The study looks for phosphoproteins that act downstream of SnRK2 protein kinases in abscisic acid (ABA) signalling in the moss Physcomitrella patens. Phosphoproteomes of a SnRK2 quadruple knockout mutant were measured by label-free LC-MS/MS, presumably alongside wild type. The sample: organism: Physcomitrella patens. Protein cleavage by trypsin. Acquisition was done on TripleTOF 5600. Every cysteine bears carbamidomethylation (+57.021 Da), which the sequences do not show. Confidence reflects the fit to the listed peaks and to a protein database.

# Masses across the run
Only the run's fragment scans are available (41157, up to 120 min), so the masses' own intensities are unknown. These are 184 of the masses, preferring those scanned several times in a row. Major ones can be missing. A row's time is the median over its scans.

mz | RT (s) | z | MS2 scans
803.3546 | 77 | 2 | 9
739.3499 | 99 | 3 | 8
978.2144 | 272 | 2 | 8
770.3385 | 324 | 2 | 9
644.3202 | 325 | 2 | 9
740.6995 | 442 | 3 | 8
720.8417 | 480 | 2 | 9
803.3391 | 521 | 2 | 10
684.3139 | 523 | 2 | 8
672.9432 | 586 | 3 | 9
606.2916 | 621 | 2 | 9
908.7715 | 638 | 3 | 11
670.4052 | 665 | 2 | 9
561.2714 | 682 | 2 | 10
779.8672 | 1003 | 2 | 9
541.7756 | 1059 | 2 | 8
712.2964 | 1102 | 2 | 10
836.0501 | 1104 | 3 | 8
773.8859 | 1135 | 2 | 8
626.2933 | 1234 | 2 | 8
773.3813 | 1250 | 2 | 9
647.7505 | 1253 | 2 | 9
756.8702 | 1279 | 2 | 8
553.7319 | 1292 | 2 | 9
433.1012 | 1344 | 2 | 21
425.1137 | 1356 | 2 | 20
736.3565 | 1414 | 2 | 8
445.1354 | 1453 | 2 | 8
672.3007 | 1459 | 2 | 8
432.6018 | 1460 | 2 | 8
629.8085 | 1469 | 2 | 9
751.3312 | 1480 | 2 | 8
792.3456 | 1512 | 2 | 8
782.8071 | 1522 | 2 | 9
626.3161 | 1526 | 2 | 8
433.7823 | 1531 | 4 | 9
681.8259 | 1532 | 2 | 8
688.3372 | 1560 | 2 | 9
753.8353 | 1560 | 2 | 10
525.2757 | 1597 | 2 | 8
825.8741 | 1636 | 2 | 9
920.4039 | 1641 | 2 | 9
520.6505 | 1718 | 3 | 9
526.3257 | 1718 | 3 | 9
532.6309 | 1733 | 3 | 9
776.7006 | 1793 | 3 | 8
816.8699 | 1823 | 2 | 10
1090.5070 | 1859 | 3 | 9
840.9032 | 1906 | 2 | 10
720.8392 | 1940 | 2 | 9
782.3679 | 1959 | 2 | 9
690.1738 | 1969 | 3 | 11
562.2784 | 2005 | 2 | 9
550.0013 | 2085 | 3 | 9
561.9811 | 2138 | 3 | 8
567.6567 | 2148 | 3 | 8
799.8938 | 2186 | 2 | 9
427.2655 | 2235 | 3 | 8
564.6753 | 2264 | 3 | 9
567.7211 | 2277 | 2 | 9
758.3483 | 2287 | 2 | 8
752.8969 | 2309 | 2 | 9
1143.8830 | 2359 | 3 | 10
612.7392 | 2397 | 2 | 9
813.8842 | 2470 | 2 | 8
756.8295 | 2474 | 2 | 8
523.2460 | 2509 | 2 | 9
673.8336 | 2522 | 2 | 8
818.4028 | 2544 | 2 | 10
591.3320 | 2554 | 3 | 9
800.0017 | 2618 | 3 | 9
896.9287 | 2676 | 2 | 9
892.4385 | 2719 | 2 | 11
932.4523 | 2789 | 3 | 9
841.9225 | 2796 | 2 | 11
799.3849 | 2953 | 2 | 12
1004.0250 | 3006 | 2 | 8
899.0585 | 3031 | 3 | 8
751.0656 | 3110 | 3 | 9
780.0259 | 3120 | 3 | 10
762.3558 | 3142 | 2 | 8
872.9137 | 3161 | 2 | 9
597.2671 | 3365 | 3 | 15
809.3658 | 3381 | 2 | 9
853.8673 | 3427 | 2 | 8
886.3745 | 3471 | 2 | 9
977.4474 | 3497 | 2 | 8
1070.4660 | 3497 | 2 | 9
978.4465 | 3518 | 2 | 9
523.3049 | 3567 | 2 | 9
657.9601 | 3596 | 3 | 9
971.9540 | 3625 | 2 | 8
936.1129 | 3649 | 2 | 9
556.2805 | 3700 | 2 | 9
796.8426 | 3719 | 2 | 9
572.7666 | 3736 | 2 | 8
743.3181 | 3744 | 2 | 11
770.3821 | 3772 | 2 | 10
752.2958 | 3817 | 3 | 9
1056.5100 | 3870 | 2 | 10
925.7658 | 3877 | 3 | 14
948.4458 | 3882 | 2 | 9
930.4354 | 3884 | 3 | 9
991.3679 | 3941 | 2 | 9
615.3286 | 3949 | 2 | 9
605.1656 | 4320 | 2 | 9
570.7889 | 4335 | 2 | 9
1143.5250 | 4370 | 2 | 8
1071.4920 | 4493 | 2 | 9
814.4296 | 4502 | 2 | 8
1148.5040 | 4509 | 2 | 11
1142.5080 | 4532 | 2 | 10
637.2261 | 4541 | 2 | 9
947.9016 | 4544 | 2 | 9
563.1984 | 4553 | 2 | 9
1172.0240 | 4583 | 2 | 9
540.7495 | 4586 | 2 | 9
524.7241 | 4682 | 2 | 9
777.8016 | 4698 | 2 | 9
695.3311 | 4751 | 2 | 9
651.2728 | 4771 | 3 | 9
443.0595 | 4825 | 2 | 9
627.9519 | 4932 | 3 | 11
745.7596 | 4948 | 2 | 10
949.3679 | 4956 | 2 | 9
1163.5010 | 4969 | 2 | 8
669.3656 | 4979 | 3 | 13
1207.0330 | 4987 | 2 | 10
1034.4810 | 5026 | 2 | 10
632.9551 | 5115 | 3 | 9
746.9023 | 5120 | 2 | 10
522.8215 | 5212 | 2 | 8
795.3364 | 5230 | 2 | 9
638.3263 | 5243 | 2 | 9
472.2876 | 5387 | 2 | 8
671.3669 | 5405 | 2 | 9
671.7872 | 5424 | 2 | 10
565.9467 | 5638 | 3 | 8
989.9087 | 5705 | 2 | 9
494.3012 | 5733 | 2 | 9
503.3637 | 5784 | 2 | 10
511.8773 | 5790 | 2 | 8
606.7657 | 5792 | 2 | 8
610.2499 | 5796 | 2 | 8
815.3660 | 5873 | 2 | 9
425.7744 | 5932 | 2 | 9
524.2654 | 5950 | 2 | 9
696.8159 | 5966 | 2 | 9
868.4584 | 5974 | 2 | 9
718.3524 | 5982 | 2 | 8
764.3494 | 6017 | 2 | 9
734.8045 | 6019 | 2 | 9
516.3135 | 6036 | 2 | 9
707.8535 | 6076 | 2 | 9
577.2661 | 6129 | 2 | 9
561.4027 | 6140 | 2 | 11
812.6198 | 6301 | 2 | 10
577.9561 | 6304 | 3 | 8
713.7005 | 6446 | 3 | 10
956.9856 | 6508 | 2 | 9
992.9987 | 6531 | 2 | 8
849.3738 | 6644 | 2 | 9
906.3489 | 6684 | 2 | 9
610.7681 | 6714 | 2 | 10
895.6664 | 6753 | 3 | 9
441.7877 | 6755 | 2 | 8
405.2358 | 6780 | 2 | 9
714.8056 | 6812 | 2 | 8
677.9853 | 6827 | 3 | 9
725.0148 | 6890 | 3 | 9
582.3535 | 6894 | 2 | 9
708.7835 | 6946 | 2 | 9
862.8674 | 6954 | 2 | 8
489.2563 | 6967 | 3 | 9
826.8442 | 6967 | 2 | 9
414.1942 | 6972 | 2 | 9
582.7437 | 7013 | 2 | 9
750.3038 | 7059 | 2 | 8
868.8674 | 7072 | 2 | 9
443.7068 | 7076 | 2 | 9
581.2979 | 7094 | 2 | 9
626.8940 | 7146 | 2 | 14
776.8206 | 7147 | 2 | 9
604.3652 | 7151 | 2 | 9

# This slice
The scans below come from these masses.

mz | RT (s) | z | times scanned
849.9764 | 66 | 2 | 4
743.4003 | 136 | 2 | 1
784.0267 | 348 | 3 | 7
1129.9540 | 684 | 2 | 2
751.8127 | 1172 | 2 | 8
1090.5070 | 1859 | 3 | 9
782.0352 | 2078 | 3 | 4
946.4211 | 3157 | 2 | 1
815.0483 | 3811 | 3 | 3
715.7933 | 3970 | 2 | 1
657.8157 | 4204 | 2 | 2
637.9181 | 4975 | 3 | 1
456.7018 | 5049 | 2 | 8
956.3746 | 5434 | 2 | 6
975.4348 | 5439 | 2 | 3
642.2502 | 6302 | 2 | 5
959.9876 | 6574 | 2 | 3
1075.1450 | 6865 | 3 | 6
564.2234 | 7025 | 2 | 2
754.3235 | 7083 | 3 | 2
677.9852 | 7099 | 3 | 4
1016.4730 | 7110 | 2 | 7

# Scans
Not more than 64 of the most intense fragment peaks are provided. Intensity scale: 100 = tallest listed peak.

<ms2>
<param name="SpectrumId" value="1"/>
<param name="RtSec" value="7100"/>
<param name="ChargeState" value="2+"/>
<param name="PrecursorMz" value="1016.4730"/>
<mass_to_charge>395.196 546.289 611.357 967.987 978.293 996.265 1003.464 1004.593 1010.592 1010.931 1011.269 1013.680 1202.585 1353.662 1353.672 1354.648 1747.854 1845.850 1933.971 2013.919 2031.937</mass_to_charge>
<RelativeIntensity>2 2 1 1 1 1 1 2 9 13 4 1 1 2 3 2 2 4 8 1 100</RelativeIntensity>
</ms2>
Peak assignments: 546.289 y5+; 1003.464 y10+; 1353.672 y13+ +PPR; 1845.850 y17+; 1747.854 y17-H3PO4+; 2031.937 p+
Best candidate: SVPLDS[+79.9663]PPRPSSADVNGEK, 55% or S[+79.9663]VPLDSPPRPSSADVNGEK, 5%
Too few site-determining ions to place the modification firmly.

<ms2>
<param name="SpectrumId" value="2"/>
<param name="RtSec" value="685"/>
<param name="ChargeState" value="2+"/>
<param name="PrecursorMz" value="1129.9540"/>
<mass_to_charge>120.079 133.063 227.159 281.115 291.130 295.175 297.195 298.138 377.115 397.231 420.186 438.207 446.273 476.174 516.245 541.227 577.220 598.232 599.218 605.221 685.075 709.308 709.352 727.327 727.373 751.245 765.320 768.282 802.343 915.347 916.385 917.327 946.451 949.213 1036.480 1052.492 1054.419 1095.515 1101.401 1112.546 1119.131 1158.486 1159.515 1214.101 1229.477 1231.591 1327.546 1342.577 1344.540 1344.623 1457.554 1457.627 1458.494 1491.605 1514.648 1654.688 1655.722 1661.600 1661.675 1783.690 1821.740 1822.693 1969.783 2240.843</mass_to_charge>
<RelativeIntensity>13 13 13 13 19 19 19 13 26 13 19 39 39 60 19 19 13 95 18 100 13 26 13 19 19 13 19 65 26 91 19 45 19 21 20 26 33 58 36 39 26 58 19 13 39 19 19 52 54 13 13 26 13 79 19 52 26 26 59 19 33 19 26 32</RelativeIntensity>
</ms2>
Peak assignments: 133.063 y1+ +N; 291.130 y3+ +SA; 598.232 y5+ +CF; 1158.486 y10+; 1344.540 y12+ +GE; 1491.605 y13+ +F; 1654.688 y14+ +Y; 377.115 b3+ +NDM[+15.9949]; 476.174 b4+ +V; 605.221 b5+ +E; 768.282 b6+ +Y; 915.347 b7+ +F; 1101.401 b9+ +GE; 1229.477 b10+ +Q; 1342.577 b11+ +L; 1661.675 b14+ +DGF; 1821.740 b15+ +C; 420.186 y4-H2O+; 1327.546 y12-NH3+; 541.227 b5-CH4SO+; 120.079 imm(F)
Best candidate: NDM[+15.9949]VEYFGEQLDGFCFSAN, 99%

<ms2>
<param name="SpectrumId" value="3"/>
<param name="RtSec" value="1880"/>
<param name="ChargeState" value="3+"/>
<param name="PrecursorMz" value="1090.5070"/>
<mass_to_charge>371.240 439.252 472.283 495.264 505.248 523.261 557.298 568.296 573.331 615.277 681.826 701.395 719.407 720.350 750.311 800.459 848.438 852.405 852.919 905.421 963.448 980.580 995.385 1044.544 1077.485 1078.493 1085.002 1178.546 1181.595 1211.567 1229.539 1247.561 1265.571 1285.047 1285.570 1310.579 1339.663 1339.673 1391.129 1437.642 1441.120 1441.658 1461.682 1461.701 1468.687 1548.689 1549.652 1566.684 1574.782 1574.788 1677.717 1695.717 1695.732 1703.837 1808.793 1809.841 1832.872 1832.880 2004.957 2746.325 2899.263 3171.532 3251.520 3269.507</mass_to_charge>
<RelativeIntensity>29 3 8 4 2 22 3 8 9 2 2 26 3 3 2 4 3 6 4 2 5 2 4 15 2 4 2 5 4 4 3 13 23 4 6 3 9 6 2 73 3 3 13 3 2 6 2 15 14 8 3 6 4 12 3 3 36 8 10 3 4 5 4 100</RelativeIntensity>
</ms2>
Peak assignments: 371.240 y3+ +PVR; 472.283 y4+ +T; 573.331 y5+ +T; 701.395 y6+ +Q; 800.459 y7+ +V; 1044.544 y9+ +PM[+15.9949]; 1211.567 y10+ +S[+79.9663]; 1437.642 y12+ +PE; 1566.684 y13+ +E; 1695.732 y14+ +E; 1808.793 y15+ +I; 2004.957 y17+ +PV; 523.261 b5+; 848.438 b8+ +PVE; 963.448 b9+ +D; 1077.485 b10+ +N; 1178.546 b11+ +T; 1265.571 b12+ +S; 681.826 b13++ +P; 1461.701 b14+ +V; 1574.782 b15+ +I; 1703.837 b16+ +E; 852.405 b16++; 1832.872 b17+ +E; 1285.047 b23++; 2899.263 b26+ +QTT; 557.298 y10-H3PO4++; 1339.663 y12-H3PO4+; 1468.687 y13-H3PO4+; 1548.689 y13-H2O+; 1549.652 y13-NH3+; 1677.717 y14-H2O+; 505.248 b5-H2O+; 1247.561 b12-H2O+; 1391.129 b25-NH3++; 1441.120 b26-H2O++; 495.264 a5+; 3269.507 p+; 439.252 int. PVIE; 568.296 int. PVIEE
Best candidate: HTGQVPVEDNTSPVIEEPES[+79.9663]PM[+15.9949]VQTTPVR, 99%

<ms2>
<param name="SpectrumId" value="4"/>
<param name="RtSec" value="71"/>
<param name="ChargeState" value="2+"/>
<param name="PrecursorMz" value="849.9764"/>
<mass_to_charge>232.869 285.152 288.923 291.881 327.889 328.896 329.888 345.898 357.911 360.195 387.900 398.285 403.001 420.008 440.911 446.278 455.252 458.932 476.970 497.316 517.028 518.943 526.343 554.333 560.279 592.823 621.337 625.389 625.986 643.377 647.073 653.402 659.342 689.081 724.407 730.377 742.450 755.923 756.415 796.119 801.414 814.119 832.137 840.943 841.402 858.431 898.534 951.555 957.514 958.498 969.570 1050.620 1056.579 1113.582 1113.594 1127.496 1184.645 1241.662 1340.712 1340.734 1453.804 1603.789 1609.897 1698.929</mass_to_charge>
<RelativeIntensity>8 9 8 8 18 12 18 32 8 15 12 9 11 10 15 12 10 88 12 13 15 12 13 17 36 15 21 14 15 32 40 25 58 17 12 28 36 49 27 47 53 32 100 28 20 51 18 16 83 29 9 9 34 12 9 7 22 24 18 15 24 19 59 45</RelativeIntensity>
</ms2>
Peak assignments: 643.377 y8+; 742.450 y9+ +V; 898.534 y11+ +GV; 969.570 y12+ +A; 360.195 b3+ +VLM[+15.9949]; 560.279 b5+ +AE; 659.342 b6+ +V; 730.377 b7+ +A; 801.414 b8+ +A; 858.431 b9+ +G; 957.514 b10+ +V; 1056.579 b11+ +V; 1113.594 b12+ +G; 1184.645 b13+ +A; 1241.662 b14+ +G; 1340.734 b15+ +V; 1453.804 b16+ +L; 1609.897 b18+ +GV
Best candidate: VLM[+15.9949]AEVAAGVVGAGVLGVA, 99%

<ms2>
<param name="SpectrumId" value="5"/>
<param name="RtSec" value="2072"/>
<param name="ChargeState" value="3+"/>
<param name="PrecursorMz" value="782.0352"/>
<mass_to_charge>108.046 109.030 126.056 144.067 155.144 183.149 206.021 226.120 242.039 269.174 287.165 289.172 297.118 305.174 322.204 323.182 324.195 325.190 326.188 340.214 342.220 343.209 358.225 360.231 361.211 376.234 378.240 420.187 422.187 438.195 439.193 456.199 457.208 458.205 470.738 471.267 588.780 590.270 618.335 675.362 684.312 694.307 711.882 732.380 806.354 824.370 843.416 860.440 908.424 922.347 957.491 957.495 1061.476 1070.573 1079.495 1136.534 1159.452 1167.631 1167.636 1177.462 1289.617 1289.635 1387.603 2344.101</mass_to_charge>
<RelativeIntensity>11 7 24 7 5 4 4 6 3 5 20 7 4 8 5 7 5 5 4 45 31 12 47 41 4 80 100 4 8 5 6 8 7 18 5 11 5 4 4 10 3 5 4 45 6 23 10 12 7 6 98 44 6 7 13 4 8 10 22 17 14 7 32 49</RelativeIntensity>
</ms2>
Peak assignments: 343.209 y3+ +PAR; 471.267 y5+ +GA; 618.335 y6+ +F; 675.362 y7+ +G; 732.380 y8+ +G; 860.440 y9+ +Q; 957.491 y10+ +P; 1070.573 y11+ +L; 1167.631 y12+ +P; 711.882 y15++ +PSA; 684.312 b6+; 922.347 b8+ +S[+79.9663]A; 1177.462 b11+ +PSA; 1387.603 b13+ +PL; 694.307 b13++; 843.416 y9-NH3+; 470.738 y10-NH3++; 824.370 b8-H3PO4+; 1079.495 b11-H3PO4+; 1159.452 b11-H2O+; 588.780 b12-H3PO4++; 1289.635 b13-H3PO4+; 2344.101 p+; 226.120 int. GAP
Best candidate: FSPHTNS[+79.9663]APSAPLPQGGFGAPAR, 85% or FS[+79.9663]PHTNSAPSAPLPQGGFGAPAR, 10%
Too few site-determining ions to place the modification firmly.

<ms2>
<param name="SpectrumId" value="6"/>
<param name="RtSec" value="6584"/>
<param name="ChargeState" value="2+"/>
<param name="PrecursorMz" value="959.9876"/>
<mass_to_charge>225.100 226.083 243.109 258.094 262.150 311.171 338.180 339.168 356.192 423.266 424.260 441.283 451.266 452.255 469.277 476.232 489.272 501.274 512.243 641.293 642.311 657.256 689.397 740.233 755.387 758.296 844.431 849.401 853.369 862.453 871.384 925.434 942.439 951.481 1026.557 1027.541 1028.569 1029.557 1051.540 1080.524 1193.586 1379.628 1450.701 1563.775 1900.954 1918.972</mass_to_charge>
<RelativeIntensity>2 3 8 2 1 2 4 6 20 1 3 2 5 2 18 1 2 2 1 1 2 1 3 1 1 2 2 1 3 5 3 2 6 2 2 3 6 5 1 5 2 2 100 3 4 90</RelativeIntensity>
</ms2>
Peak assignments: 262.150 y2+ +SR; 489.272 y5+ +GAV; 689.397 y7+ +TV; 951.481 y9+ +FD; 1080.524 y10+ +E; 1450.701 y13+ +PCI; 1563.775 y14+ +I; 243.109 b2+ +QN; 356.192 b3+ +L; 469.277 b4+ +I; 225.100 b2-H2O+; 226.083 b2-NH3+; 338.180 b3-H2O+; 339.168 b3-NH3+; 451.266 b4-H2O+; 452.255 b4-NH3+; 441.283 a4+; 1918.972 p+
Best candidate: QNLIPCIEFDTVGAVSR, 99%

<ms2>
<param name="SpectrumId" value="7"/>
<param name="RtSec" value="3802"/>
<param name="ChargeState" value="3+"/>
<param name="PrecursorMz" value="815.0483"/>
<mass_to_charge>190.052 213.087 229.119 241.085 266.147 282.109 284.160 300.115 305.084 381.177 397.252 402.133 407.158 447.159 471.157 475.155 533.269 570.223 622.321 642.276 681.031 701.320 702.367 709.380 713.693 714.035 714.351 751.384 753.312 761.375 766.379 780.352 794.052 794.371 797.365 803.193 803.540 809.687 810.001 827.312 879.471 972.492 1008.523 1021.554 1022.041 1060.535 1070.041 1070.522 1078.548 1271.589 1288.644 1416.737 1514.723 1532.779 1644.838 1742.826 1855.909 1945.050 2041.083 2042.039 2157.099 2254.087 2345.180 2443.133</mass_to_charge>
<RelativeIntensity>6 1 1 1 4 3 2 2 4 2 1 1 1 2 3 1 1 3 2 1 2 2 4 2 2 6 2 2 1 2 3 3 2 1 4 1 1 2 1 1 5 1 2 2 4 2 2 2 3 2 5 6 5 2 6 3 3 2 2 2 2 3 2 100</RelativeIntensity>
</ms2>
Peak assignments: 622.321 y5+; 751.384 y6+ +E; 1008.523 y8+ +TR; 1514.723 y12+; 1742.826 y14+ +LD; 1855.909 y15+ +L; 2042.039 y17+ +SV; 1070.041 y18++ +P; 713.693 y18+++; 2254.087 y19+ +D; 190.052 b1+ +[+42.0106]-M[+15.9949]; 305.084 b2+ +D; 402.133 b3+ +P; 701.320 b6+ +SVL; 1288.644 y11-H3PO4+; 1416.737 y12-H3PO4+; 766.379 y13-H3PO4++; 1644.838 y14-H3PO4+; 879.471 y15-H3PO4++; 2041.083 y18-H3PO4+; 1078.548 y19-H3PO4++; 241.085 b2-CH4SO+; 471.157 b4-H2O+; 570.223 b5-H2O+; 2443.133 p+; 284.160 int. PSV
Best candidate: [+42.0106]-M[+15.9949]DPSVLLDKPNS[+79.9663]TRENVFSR, 95% or [+42.0106]-M[+15.9949]DPSVLLDKPNST[+79.9663]RENVFSR, 5%
Too few site-determining ions to place the modification firmly.

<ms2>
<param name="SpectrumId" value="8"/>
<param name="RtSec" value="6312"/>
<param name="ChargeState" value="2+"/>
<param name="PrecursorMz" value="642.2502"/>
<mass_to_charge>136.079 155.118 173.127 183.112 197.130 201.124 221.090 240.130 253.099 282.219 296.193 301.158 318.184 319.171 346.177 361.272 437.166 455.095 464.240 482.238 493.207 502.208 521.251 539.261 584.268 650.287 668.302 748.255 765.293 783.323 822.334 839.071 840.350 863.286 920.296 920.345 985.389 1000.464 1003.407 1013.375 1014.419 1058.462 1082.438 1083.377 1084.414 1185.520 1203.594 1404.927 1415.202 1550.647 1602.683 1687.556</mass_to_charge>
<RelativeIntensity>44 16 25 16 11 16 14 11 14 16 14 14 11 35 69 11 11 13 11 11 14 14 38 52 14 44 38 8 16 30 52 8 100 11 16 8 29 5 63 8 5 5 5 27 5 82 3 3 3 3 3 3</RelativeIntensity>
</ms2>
Peak assignments: 319.171 y3+ +GSR; 482.238 y4+ +Y; 539.261 y5+ +G; 668.302 y6+ +E; 783.323 y7+ +D; 840.350 y8+ +G; 1003.407 y9+ +Y; 502.208 y9++; 301.158 y3-H2O+; 521.251 y5-H2O+; 650.287 y6-H2O+; 822.334 y8-H2O+; 985.389 y9-H2O+; 493.207 y9-H2O++; 183.112 b2-H3PO4+; 346.177 b3-H3PO4+; 253.099 a2+; 221.090 int. YG; 136.079 imm(Y)
Best candidate: S[+79.9663]LYGDEGYGSR, 99%

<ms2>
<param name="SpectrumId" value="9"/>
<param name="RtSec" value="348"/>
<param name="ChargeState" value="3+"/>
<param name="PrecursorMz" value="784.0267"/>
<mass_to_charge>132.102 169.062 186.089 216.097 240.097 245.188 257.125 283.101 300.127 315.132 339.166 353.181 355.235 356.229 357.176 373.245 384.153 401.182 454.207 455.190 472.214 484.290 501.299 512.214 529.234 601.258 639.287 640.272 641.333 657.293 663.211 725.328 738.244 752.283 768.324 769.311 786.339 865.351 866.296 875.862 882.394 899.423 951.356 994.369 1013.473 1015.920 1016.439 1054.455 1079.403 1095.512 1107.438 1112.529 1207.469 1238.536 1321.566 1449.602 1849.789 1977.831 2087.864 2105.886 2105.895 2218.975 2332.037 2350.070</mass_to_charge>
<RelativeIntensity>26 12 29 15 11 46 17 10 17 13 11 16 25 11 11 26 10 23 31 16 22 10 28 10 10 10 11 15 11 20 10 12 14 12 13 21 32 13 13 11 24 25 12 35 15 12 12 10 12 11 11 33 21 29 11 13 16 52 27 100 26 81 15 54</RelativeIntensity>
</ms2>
Peak assignments: -
Best candidate: unassigned

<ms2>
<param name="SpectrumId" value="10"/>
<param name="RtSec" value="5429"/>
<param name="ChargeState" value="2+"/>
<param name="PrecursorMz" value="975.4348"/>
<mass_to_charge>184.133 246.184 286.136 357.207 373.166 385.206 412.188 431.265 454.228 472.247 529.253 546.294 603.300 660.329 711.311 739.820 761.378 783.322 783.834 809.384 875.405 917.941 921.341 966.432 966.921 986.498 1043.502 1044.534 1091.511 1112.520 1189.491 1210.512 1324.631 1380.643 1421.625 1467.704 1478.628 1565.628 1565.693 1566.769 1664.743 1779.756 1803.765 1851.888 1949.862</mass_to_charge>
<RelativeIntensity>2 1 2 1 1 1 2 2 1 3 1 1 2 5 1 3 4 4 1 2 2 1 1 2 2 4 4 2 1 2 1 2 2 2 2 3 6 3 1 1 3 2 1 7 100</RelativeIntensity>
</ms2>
Peak assignments: 246.184 y2+ +VK; 431.265 y4+ +NA; 546.294 y5+ +D; 603.300 y6+ +G; 660.329 y7+ +G; 761.378 y8+ +T; 986.498 y10+ +PQ; 1043.502 y11+ +G; 1210.512 y12+ +S[+79.9663]; 1421.625 y14+ +PN; 711.311 y14++; 1478.628 y15+ +G; 739.820 y15++; 783.322 y16++ +S; 1664.743 y17+ +V; 1779.756 y18+ +D; 286.136 b3+ +AVD; 385.206 b4+ +V; 472.247 b5+ +S; 529.253 b6+ +G; 1189.491 b12+; 1803.765 b19+; 1112.520 y12-H3PO4+; 1380.643 y15-H3PO4+; 1467.704 y16-H3PO4+; 1566.769 y17-H3PO4+; 454.228 b5-H2O+; 809.384 b9-H3PO4+; 1091.511 b12-H3PO4+; 966.432 p-H2O++; 966.921 p-NH3++; 1949.862 p+
Best candidate: AVDVSGPNS[+79.9663]GPQTGGDNAVK, 99%

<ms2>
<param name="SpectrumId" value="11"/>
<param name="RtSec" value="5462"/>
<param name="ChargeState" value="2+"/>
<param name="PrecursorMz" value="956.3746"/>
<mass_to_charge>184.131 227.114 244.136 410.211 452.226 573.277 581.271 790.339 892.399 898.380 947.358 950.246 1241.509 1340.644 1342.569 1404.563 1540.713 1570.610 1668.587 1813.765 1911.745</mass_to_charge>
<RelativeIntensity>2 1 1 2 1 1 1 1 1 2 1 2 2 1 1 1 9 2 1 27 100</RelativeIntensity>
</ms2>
Peak assignments: 452.226 y4+; 581.271 y5+ +E; 1241.509 y11+; 1404.563 y12+ +Y; 1668.587 y14+ +PS[+79.9663]; 244.136 b2+ +SR; 1570.610 y14-H3PO4+; 227.114 b2-NH3+; 410.211 b4-H3PO4+; 573.277 b5-H3PO4+; 947.358 p-H2O++; 1911.745 p+
Best candidate: SRPS[+79.9663]YGEEESEEGGYR, 90%

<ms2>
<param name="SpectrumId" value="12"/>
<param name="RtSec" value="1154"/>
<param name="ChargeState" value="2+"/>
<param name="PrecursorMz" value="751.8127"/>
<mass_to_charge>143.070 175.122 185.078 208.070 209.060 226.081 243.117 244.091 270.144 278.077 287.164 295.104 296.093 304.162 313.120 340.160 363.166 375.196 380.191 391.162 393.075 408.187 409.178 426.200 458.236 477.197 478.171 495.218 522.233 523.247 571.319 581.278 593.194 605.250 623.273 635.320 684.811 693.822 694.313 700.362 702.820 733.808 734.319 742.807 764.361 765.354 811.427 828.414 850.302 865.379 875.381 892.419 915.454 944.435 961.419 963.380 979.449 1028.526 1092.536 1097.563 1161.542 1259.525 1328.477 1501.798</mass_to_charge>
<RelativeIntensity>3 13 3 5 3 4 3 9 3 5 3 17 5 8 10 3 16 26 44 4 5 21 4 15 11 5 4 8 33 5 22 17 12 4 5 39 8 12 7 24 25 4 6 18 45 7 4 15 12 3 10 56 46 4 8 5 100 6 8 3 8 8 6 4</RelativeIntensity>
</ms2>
Peak assignments: 175.122 y1+ +R; 304.162 y2+ +E; 375.196 y3+ +A; 522.233 y4+ +M[+15.9949]; 635.320 y5+ +L; 764.361 y6+ +E; 892.419 y7+ +Q; 979.449 y8+ +S; 1092.536 y9+ +L; 1259.525 y10+ +S[+79.9663]; 244.091 b2+ +EN; 458.236 y4-CH4SO+; 571.319 y5-CH4SO+; 700.362 y6-CH4SO+; 875.381 y7-NH3+; 915.454 y8-CH4SO+; 1161.542 y10-H3PO4+; 581.278 y10-H3PO4++; 226.081 b2-H2O+; 393.075 b3-H2O+; 426.200 b4-H3PO4+; 593.194 b5-H2O+; 850.302 b7-H2O+; 963.380 b8-H2O+; 702.820 p-H3PO4++; 742.807 p-H2O++
Best candidate: ENS[+79.9663]LSQELM[+15.9949]AER, 99%

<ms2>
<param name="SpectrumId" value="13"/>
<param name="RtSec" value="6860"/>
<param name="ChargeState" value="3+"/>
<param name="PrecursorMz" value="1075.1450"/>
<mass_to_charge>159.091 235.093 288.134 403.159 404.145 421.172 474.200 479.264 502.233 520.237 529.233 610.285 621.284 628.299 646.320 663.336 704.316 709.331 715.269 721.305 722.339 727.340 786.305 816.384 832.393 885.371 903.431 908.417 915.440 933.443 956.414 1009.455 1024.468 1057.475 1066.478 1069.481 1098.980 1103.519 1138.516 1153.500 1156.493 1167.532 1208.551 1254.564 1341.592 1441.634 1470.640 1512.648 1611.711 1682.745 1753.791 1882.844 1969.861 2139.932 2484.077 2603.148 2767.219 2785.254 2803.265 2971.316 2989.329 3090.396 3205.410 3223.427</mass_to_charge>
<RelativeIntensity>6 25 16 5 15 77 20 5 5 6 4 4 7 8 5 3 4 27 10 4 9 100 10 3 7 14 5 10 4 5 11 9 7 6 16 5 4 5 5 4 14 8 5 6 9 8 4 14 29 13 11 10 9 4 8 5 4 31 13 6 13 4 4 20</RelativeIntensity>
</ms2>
Peak assignments: 235.093 y2+ +TD; 421.172 y3+ +W; 520.237 y4+ +V; 621.284 y5+ +T; 722.339 y6+ +T; 908.417 y7+ +W; 1009.455 y8+ +T; 1066.478 y9+ +G; 1167.532 y10+ +T; 1254.564 y11+ +S; 1341.592 y12+ +S; 1470.640 y13+ +E; 474.200 b4+; 727.340 b7+ +PGV; 1024.468 b10+ +PAE; 1153.500 b11+ +E; 1441.634 b14+ +CGA; 1512.648 b15+ +A; 1611.711 b16+ +V; 1682.745 b17+ +A; 1753.791 b18+ +A; 1882.844 b19+ +E; 1969.861 b20+ +S; 2603.148 b26+; 2803.265 b28+ +TV; 2989.329 b29+ +W; 3090.396 b30+ +T; 403.159 y3-H2O+; 502.233 y4-H2O+; 704.316 y6-H2O+; 709.331 b7-H2O+; 2139.932 b22-H2O+; 2484.077 b25-H2O+; 2785.254 b28-H2O+; 2971.316 b29-H2O+; 1069.481 p-NH3+++; 3223.427 p+; 288.134 int. TW; 479.264 int. PQPGV; 159.091 imm(W)
Best candidate: M[+15.9949]TPQPGVPAEECGAAVAAESSTGTWTTVWTD, 98%

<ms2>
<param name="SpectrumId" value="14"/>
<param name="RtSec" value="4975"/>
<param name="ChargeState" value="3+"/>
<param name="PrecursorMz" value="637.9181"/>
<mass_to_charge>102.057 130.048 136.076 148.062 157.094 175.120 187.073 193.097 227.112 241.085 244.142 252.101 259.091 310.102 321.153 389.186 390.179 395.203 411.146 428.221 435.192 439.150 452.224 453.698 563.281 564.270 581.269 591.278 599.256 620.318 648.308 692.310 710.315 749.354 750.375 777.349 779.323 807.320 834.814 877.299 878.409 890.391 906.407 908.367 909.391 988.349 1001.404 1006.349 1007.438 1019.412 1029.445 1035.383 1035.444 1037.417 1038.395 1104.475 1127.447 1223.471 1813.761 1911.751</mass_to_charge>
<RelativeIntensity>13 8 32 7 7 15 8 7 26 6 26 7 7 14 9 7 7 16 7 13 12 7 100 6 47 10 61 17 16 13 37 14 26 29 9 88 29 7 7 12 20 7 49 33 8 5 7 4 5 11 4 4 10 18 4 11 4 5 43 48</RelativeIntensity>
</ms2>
Same neutral mass as scan 11, at another charge, but 8 min earlier. A modification may sit on another residue here, which would move the fragments between the two sites. Shared peaks include that scan's b2+, y4+ and y5+.
Peak assignments: 175.120 y1+ +R; 395.203 y3+ +GY; 452.224 y4+ +G; 581.269 y5+ +E; 710.315 y6+ +E; 877.299 y7+ +S[+79.9663]; 439.150 y7++; 1006.349 y8+ +E; 834.814 y14++; 244.142 b2+ +SR; 428.221 b4+ +PS; 591.278 b5+ +Y; 648.308 b6+ +G; 777.349 b7+ +E; 389.186 b7++; 906.407 b8+ +E; 453.698 b8++; 1035.444 b9+ +E; 321.153 y2-NH3+; 435.192 y4-NH3+; 692.310 y6-H2O+; 779.323 y7-H3PO4+; 908.367 y8-H3PO4+; 988.349 y8-H2O+; 1037.417 y9-H3PO4+; 1223.471 y11-H3PO4+; 227.112 b2-NH3+; 1104.475 b10-H3PO4+; 620.318 a6+; 749.354 a7+; 1007.438 a9+; 259.091 int. EE; 136.076 imm(Y)
Best candidate: SRPSYGEEES[+79.9663]EEGGYR, 99%

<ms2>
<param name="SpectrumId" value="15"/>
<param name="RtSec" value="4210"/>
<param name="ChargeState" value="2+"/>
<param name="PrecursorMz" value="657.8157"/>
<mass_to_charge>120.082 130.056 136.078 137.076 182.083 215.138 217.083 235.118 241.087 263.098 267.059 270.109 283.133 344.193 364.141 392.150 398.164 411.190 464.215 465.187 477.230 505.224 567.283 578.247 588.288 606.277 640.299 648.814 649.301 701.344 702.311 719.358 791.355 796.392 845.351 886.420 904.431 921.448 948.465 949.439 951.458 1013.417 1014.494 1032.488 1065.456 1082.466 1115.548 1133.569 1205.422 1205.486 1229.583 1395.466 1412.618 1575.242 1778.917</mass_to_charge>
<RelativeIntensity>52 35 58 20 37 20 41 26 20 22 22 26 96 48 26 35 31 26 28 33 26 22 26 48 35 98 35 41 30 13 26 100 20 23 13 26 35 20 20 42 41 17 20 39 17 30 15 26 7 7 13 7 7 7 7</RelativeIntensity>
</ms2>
Peak assignments: 182.083 y1+ +Y; 283.133 y2+ +T; 411.190 y3+ +Q; 215.138 b2+ +LT; 477.230 b4+ +FD; 606.277 b5+ +E; 719.358 b6+ +I; 904.431 b8+ +NA; 1032.488 b9+ +Q; 1133.569 b10+ +T; 464.215 y4-H2O+; 578.247 y5-H2O+; 1082.466 y9-H2O+; 344.193 b3-H2O+; 701.344 b6-H2O+; 886.420 b8-H2O+; 1014.494 b9-H2O+; 1115.548 b10-H2O+; 648.814 p-H2O++; 649.301 p-NH3++; 505.224 int. FDEI; 120.082 imm(F); 136.078 imm(Y)
Best candidate: LTFDEINAQTY, 99%

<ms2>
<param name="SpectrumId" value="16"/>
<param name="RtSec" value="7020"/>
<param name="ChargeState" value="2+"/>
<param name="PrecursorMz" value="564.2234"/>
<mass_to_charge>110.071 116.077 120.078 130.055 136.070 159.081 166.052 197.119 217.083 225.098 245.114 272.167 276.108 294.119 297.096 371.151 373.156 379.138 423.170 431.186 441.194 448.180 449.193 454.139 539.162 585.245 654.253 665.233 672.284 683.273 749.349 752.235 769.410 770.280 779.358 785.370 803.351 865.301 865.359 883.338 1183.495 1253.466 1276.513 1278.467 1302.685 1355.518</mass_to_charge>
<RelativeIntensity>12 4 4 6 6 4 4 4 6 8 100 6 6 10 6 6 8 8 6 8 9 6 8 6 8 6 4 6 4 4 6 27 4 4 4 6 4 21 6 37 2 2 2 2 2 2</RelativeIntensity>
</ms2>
Peak assignments: 245.114 y2+ +PE; 225.098 b2+ +SH; 539.162 b4+ +S[+79.9663]F; 883.338 b8+; 294.119 b3-H3PO4+; 441.194 b4-H3PO4+; 585.245 b6-H3PO4+; 672.284 b7-H3PO4+; 752.235 b7-H2O+; 785.370 b8-H3PO4+; 110.071 imm(H); 120.078 imm(F)
Best candidate: SHS[+79.9663]FSGSIPE, 90%

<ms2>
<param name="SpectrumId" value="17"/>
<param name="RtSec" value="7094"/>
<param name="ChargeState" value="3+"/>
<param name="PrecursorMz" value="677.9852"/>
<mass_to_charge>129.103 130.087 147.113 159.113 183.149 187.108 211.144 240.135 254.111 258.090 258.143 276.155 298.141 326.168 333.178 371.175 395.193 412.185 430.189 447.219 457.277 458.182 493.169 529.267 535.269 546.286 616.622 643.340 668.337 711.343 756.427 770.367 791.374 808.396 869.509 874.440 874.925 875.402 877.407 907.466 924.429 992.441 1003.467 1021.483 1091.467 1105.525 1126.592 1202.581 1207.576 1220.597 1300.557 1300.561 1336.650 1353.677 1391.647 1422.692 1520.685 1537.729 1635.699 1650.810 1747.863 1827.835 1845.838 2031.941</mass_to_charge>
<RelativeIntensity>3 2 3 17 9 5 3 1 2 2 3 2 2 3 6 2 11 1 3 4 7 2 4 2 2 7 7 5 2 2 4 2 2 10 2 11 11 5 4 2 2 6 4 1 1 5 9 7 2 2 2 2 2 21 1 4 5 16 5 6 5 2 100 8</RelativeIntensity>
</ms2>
Peak assignments: 147.113 y1+ +K; 276.155 y2+ +E; 333.178 y3+ +G; 447.219 y4+ +N; 546.286 y5+ +V; 1003.467 y10+; 1353.677 y13+ +PPR; 1520.685 y14+ +S[+79.9663]; 1635.699 y15+ +D; 1845.838 y17+ +PL; 187.108 b2+ +SV; 129.103 y1-H2O+; 130.087 y1-NH3+; 258.143 y2-H2O+; 430.189 y4-NH3+; 529.267 y5-NH3+; 1336.650 y13-NH3+; 668.337 y13-H2O++; 1422.692 y14-H3PO4+; 1537.729 y15-H3PO4+; 1650.810 y16-H3PO4+; 1747.863 y17-H3PO4+; 1827.835 y17-H2O+; 874.440 y17-H3PO4++; 159.113 a2+; 2031.941 p+; 183.149 int. PL-CO; 211.144 int. PL; 493.169 int. PLDS[+79.9663]
Best candidate: SVPLDS[+79.9663]PPRPSSADVNGEK, 95%

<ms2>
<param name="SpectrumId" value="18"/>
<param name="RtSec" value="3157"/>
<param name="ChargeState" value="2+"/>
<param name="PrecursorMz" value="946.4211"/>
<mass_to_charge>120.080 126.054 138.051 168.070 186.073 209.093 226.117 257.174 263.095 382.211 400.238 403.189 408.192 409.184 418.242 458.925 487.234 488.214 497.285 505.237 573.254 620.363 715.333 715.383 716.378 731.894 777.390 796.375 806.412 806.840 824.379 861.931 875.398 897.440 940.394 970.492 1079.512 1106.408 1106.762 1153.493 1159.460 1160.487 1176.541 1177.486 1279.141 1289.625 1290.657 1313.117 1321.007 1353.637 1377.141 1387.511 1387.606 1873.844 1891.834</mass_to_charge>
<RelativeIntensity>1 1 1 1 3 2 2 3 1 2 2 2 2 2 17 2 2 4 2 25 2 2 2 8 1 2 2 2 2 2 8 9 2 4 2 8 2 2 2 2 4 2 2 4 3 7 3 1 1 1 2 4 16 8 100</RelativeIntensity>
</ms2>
Peak assignments: 408.192 y4+; 505.237 y5+ +P; 715.383 y7+ +PL; 970.492 y10+ +PSA; 1106.408 b10+; 1177.486 b11+ +A; 1387.606 b13+ +PL; 488.214 y5-NH3+; 824.379 b8-H3PO4+; 1159.460 b11-H2O+; 1176.541 b12-H3PO4+; 1289.625 b13-H3PO4+; 897.440 p-H3PO4++; 1891.834 p+; 120.080 imm(F)
Best candidate: FS[+79.9663]PHTNSAPSAPLPQGGF, 40% or FSPHTNS[+79.9663]APSAPLPQGGF, 40% or FSPHT[+79.9663]NSAPSAPLPQGGF, 10%
Too few site-determining ions to place the modification firmly.

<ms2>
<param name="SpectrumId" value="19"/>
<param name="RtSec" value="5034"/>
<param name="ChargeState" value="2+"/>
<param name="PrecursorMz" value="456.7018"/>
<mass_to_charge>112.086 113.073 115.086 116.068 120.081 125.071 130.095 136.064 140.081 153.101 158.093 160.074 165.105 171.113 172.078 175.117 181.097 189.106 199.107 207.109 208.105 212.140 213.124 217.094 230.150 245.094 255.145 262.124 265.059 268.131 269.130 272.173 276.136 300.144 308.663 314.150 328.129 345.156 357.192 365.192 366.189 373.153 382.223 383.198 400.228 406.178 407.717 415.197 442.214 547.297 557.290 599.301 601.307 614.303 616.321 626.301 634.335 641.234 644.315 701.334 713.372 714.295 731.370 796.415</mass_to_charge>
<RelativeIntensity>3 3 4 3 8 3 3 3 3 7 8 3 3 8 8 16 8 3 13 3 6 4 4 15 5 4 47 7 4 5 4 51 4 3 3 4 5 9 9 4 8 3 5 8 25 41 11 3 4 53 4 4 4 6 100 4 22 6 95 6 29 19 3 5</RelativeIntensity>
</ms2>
Peak assignments: 175.117 y1+ +R; 272.173 y2+ +P; 400.228 y3+ +Q; 547.297 y4+ +F; 714.295 y5+ +S[+79.9663]; 406.178 y6++ +P; 199.107 b2+ +TP; 641.234 b5+ +S[+79.9663]FQ; 158.093 y1-NH3+; 255.145 y2-NH3+; 383.198 y3-NH3+; 616.321 y5-H3PO4+; 308.663 y5-H3PO4++; 713.372 y6-H3PO4+; 357.192 y6-H3PO4++; 181.097 b2-H2O+; 268.131 b3-H3PO4+; 415.197 b4-H3PO4+; 171.113 a2+; 407.717 p-H3PO4++; 265.059 int. PS[+79.9663]; 276.136 int. FQ; 112.086 imm(R-NH3); 120.081 imm(F)
Best candidate: TPS[+79.9663]FQPR, 99%

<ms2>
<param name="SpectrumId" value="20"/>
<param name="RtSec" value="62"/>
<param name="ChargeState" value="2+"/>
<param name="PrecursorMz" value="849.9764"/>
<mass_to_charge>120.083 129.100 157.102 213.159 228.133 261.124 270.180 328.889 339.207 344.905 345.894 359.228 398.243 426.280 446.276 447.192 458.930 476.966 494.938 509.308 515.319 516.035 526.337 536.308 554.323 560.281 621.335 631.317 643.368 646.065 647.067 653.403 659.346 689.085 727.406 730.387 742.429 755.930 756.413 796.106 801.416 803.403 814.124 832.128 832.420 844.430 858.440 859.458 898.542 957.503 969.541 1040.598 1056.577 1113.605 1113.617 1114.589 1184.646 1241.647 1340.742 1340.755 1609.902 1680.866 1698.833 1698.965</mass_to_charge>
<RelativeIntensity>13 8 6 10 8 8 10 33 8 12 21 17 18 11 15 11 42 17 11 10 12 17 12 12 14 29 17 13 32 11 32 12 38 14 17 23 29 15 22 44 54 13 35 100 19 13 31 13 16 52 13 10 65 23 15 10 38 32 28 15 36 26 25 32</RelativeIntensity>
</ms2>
The same precursor as scan 4 and at about the same time. Recurring here: that scan's b11+, b12+, b13+, b14+, b15+, b18+, y8+ and y11+.
Peak assignments: 359.228 y4+; 515.319 y6+ +GV; 643.368 y8+ +GA; 898.542 y11+ +GVV; 1040.598 y13+ +AA; 213.159 b2+ +VL; 560.281 b5+ +M[+15.9949]AE; 659.346 b6+ +V; 730.387 b7+ +A; 801.416 b8+ +A; 858.440 b9+ +G; 957.503 b10+ +V; 1056.577 b11+ +V; 1113.605 b12+ +G; 1184.646 b13+ +A; 1241.647 b14+ +G; 1340.742 b15+ +V; 1609.902 b18+ +LGV; 228.133 y3-H2O+; 270.180 int. GVL; 447.192 int. M[+15.9949]AEV
Best candidate: VLM[+15.9949]AEVAAGVVGAGVLGVA, 99%

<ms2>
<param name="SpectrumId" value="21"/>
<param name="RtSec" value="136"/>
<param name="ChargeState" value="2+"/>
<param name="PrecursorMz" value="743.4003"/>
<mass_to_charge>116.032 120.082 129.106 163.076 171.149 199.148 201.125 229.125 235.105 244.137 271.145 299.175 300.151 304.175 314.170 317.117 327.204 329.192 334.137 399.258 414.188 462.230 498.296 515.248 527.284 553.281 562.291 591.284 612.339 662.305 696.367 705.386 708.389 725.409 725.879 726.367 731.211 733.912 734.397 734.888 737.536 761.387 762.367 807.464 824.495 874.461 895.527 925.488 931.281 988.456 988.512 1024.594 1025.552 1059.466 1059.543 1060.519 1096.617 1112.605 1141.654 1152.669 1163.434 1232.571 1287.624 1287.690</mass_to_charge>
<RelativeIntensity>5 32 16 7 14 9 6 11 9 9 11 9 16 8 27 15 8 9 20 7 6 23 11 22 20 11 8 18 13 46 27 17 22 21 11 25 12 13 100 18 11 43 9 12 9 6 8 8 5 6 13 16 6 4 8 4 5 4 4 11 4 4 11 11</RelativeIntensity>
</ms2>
Peak assignments: 334.137 y2+ +WE; 462.230 y3+ +K; 591.284 y4+ +E; 662.305 y5+ +A; 761.387 y6+ +V; 874.461 y7+ +L; 988.512 y8+ +N; 1059.543 y9+ +A; 199.148 b2+ +VV; 314.170 b3+ +D; 498.296 b5+ +LA; 612.339 b6+ +N; 725.409 b7+ +L; 824.495 b8+ +V; 895.527 b9+ +A; 1152.669 b11+ +EK; 708.389 b7-NH3+; 807.464 b8-NH3+; 171.149 a2+; 734.397 p-H2O++; 734.888 p-NH3++; 327.204 int. NLV
Best candidate: VVDLANLVAEKWE, 99%

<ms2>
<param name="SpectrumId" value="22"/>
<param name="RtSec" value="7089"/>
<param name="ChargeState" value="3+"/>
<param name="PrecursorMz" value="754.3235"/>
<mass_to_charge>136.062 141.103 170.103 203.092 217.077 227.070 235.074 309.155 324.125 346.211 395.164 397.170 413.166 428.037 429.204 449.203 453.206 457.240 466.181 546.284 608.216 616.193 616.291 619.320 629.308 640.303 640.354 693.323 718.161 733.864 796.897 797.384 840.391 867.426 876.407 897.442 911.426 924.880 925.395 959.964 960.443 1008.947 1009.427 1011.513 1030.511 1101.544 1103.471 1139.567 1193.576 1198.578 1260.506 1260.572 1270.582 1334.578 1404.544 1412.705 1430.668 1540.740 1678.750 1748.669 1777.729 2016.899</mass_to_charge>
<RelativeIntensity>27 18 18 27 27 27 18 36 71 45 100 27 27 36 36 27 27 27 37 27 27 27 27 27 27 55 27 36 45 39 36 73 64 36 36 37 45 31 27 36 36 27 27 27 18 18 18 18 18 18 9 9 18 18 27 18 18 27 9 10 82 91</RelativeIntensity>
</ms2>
Peak assignments: 346.211 y3+ +QAK; 546.284 y5+ +AE; 693.323 y6+ +M[+15.9949]; 840.391 y7+ +F; 449.203 y8++ +G; 733.864 y13++; 1777.729 y16+ +S[+79.9663]GS; 2016.899 y19+ +PAA; 1008.947 y19++; 413.166 b4+; 457.240 y4-H2O+; 797.384 y15-NH3++; 911.426 y18-H3PO4++; 959.964 y19-H3PO4++; 227.070 b2-H2O+; 324.125 b3-H2O+; 1404.544 b14-NH3+
Best candidate: EDPAAS[+79.9663]GSGNRELGFM[+15.9949]AEQAK, 85% or EDPAASGS[+79.9663]GNRELGFM[+15.9949]AEQAK, 10%
Too few site-determining ions to place the modification firmly.

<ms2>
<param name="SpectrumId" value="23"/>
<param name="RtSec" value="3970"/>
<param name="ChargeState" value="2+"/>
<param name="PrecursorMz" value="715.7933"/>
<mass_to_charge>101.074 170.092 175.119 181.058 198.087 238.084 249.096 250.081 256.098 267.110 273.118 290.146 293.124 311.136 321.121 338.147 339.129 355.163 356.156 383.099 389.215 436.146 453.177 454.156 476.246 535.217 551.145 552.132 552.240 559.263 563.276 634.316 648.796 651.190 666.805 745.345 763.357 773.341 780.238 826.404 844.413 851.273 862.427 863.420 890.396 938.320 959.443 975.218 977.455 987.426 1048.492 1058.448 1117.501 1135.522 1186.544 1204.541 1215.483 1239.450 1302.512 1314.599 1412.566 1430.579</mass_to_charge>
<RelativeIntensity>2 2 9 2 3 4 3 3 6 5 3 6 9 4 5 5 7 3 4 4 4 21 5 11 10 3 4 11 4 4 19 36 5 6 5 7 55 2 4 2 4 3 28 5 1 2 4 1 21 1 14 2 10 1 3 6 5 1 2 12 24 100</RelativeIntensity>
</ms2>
Peak assignments: 175.119 y1+ +R; 290.146 y2+ +D; 389.215 y3+ +V; 476.246 y4+ +S; 563.276 y5+ +S; 634.316 y6+ +A; 763.357 y7+ +E; 862.427 y8+ +V; 977.455 y9+ +D; 1048.492 y10+ +A; 1215.483 y11+ +S[+79.9663]; 1302.512 y12+ +S; 383.099 b3+ +QSS[+79.9663]; 273.118 y2-NH3+; 745.345 y7-H2O+; 844.413 y8-H2O+; 959.443 y9-H2O+; 1117.501 y11-H3PO4+; 559.263 y11-H3PO4++; 1204.541 y12-H3PO4+; 198.087 b2-H2O+; 356.156 b4-H3PO4+; 551.145 b5-H2O+; 552.132 b5-NH3+; 780.238 b7-NH3+; 851.273 b8-NH3+; 938.320 b9-NH3+; 1239.450 b12-NH3+; 666.805 p-H3PO4++; 1430.579 p+
Best candidate: QSS[+79.9663]ADVEASSVDR, 75% or QS[+79.9663]SADVEASSVDR, 25%
Too few site-determining ions to place the modification firmly.

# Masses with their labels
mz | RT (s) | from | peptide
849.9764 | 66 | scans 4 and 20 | VLM[+15.9949]AEVAAGVVGAGVLGVA
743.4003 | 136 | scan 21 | VVDLANLVAEKWE
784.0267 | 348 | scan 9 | unknown
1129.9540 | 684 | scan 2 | NDM[+15.9949]VEYFGEQLDGFCFSAN
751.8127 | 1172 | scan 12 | ENS[+79.9663]LSQELM[+15.9949]AER
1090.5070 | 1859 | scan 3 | HTGQVPVEDNTSPVIEEPES[+79.9663]PM[+15.9949]VQTTPVR
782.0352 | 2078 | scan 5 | FSPHTNS[+79.9663]APSAPLPQGGFGAPAR (site uncertain)
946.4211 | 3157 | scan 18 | FS[+79.9663]PHTNSAPSAPLPQGGF (site uncertain)
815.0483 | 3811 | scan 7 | [+42.0106]-M[+15.9949]DPSVLLDKPNS[+79.9663]TRENVFSR (site uncertain)
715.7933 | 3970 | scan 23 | QSS[+79.9663]ADVEASSVDR (site uncertain)
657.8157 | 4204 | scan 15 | LTFDEINAQTY
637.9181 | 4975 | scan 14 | SRPSYGEEES[+79.9663]EEGGYR
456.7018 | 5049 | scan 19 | TPS[+79.9663]FQPR
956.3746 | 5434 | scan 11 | SRPS[+79.9663]YGEEESEEGGYR
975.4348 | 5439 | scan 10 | AVDVSGPNS[+79.9663]GPQTGGDNAVK
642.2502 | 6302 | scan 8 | S[+79.9663]LYGDEGYGSR
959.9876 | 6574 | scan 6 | QNLIPCIEFDTVGAVSR
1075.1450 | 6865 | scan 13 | M[+15.9949]TPQPGVPAEECGAAVAAESSTGTWTTVWTD
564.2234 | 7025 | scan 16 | SHS[+79.9663]FSGSIPE
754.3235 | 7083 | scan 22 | EDPAAS[+79.9663]GSGNRELGFM[+15.9949]AEQAK (site uncertain)
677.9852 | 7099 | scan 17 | SVPLDS[+79.9663]PPRPSSADVNGEK
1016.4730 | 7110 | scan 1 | SVPLDS[+79.9663]PPRPSSADVNGEK (uncertain)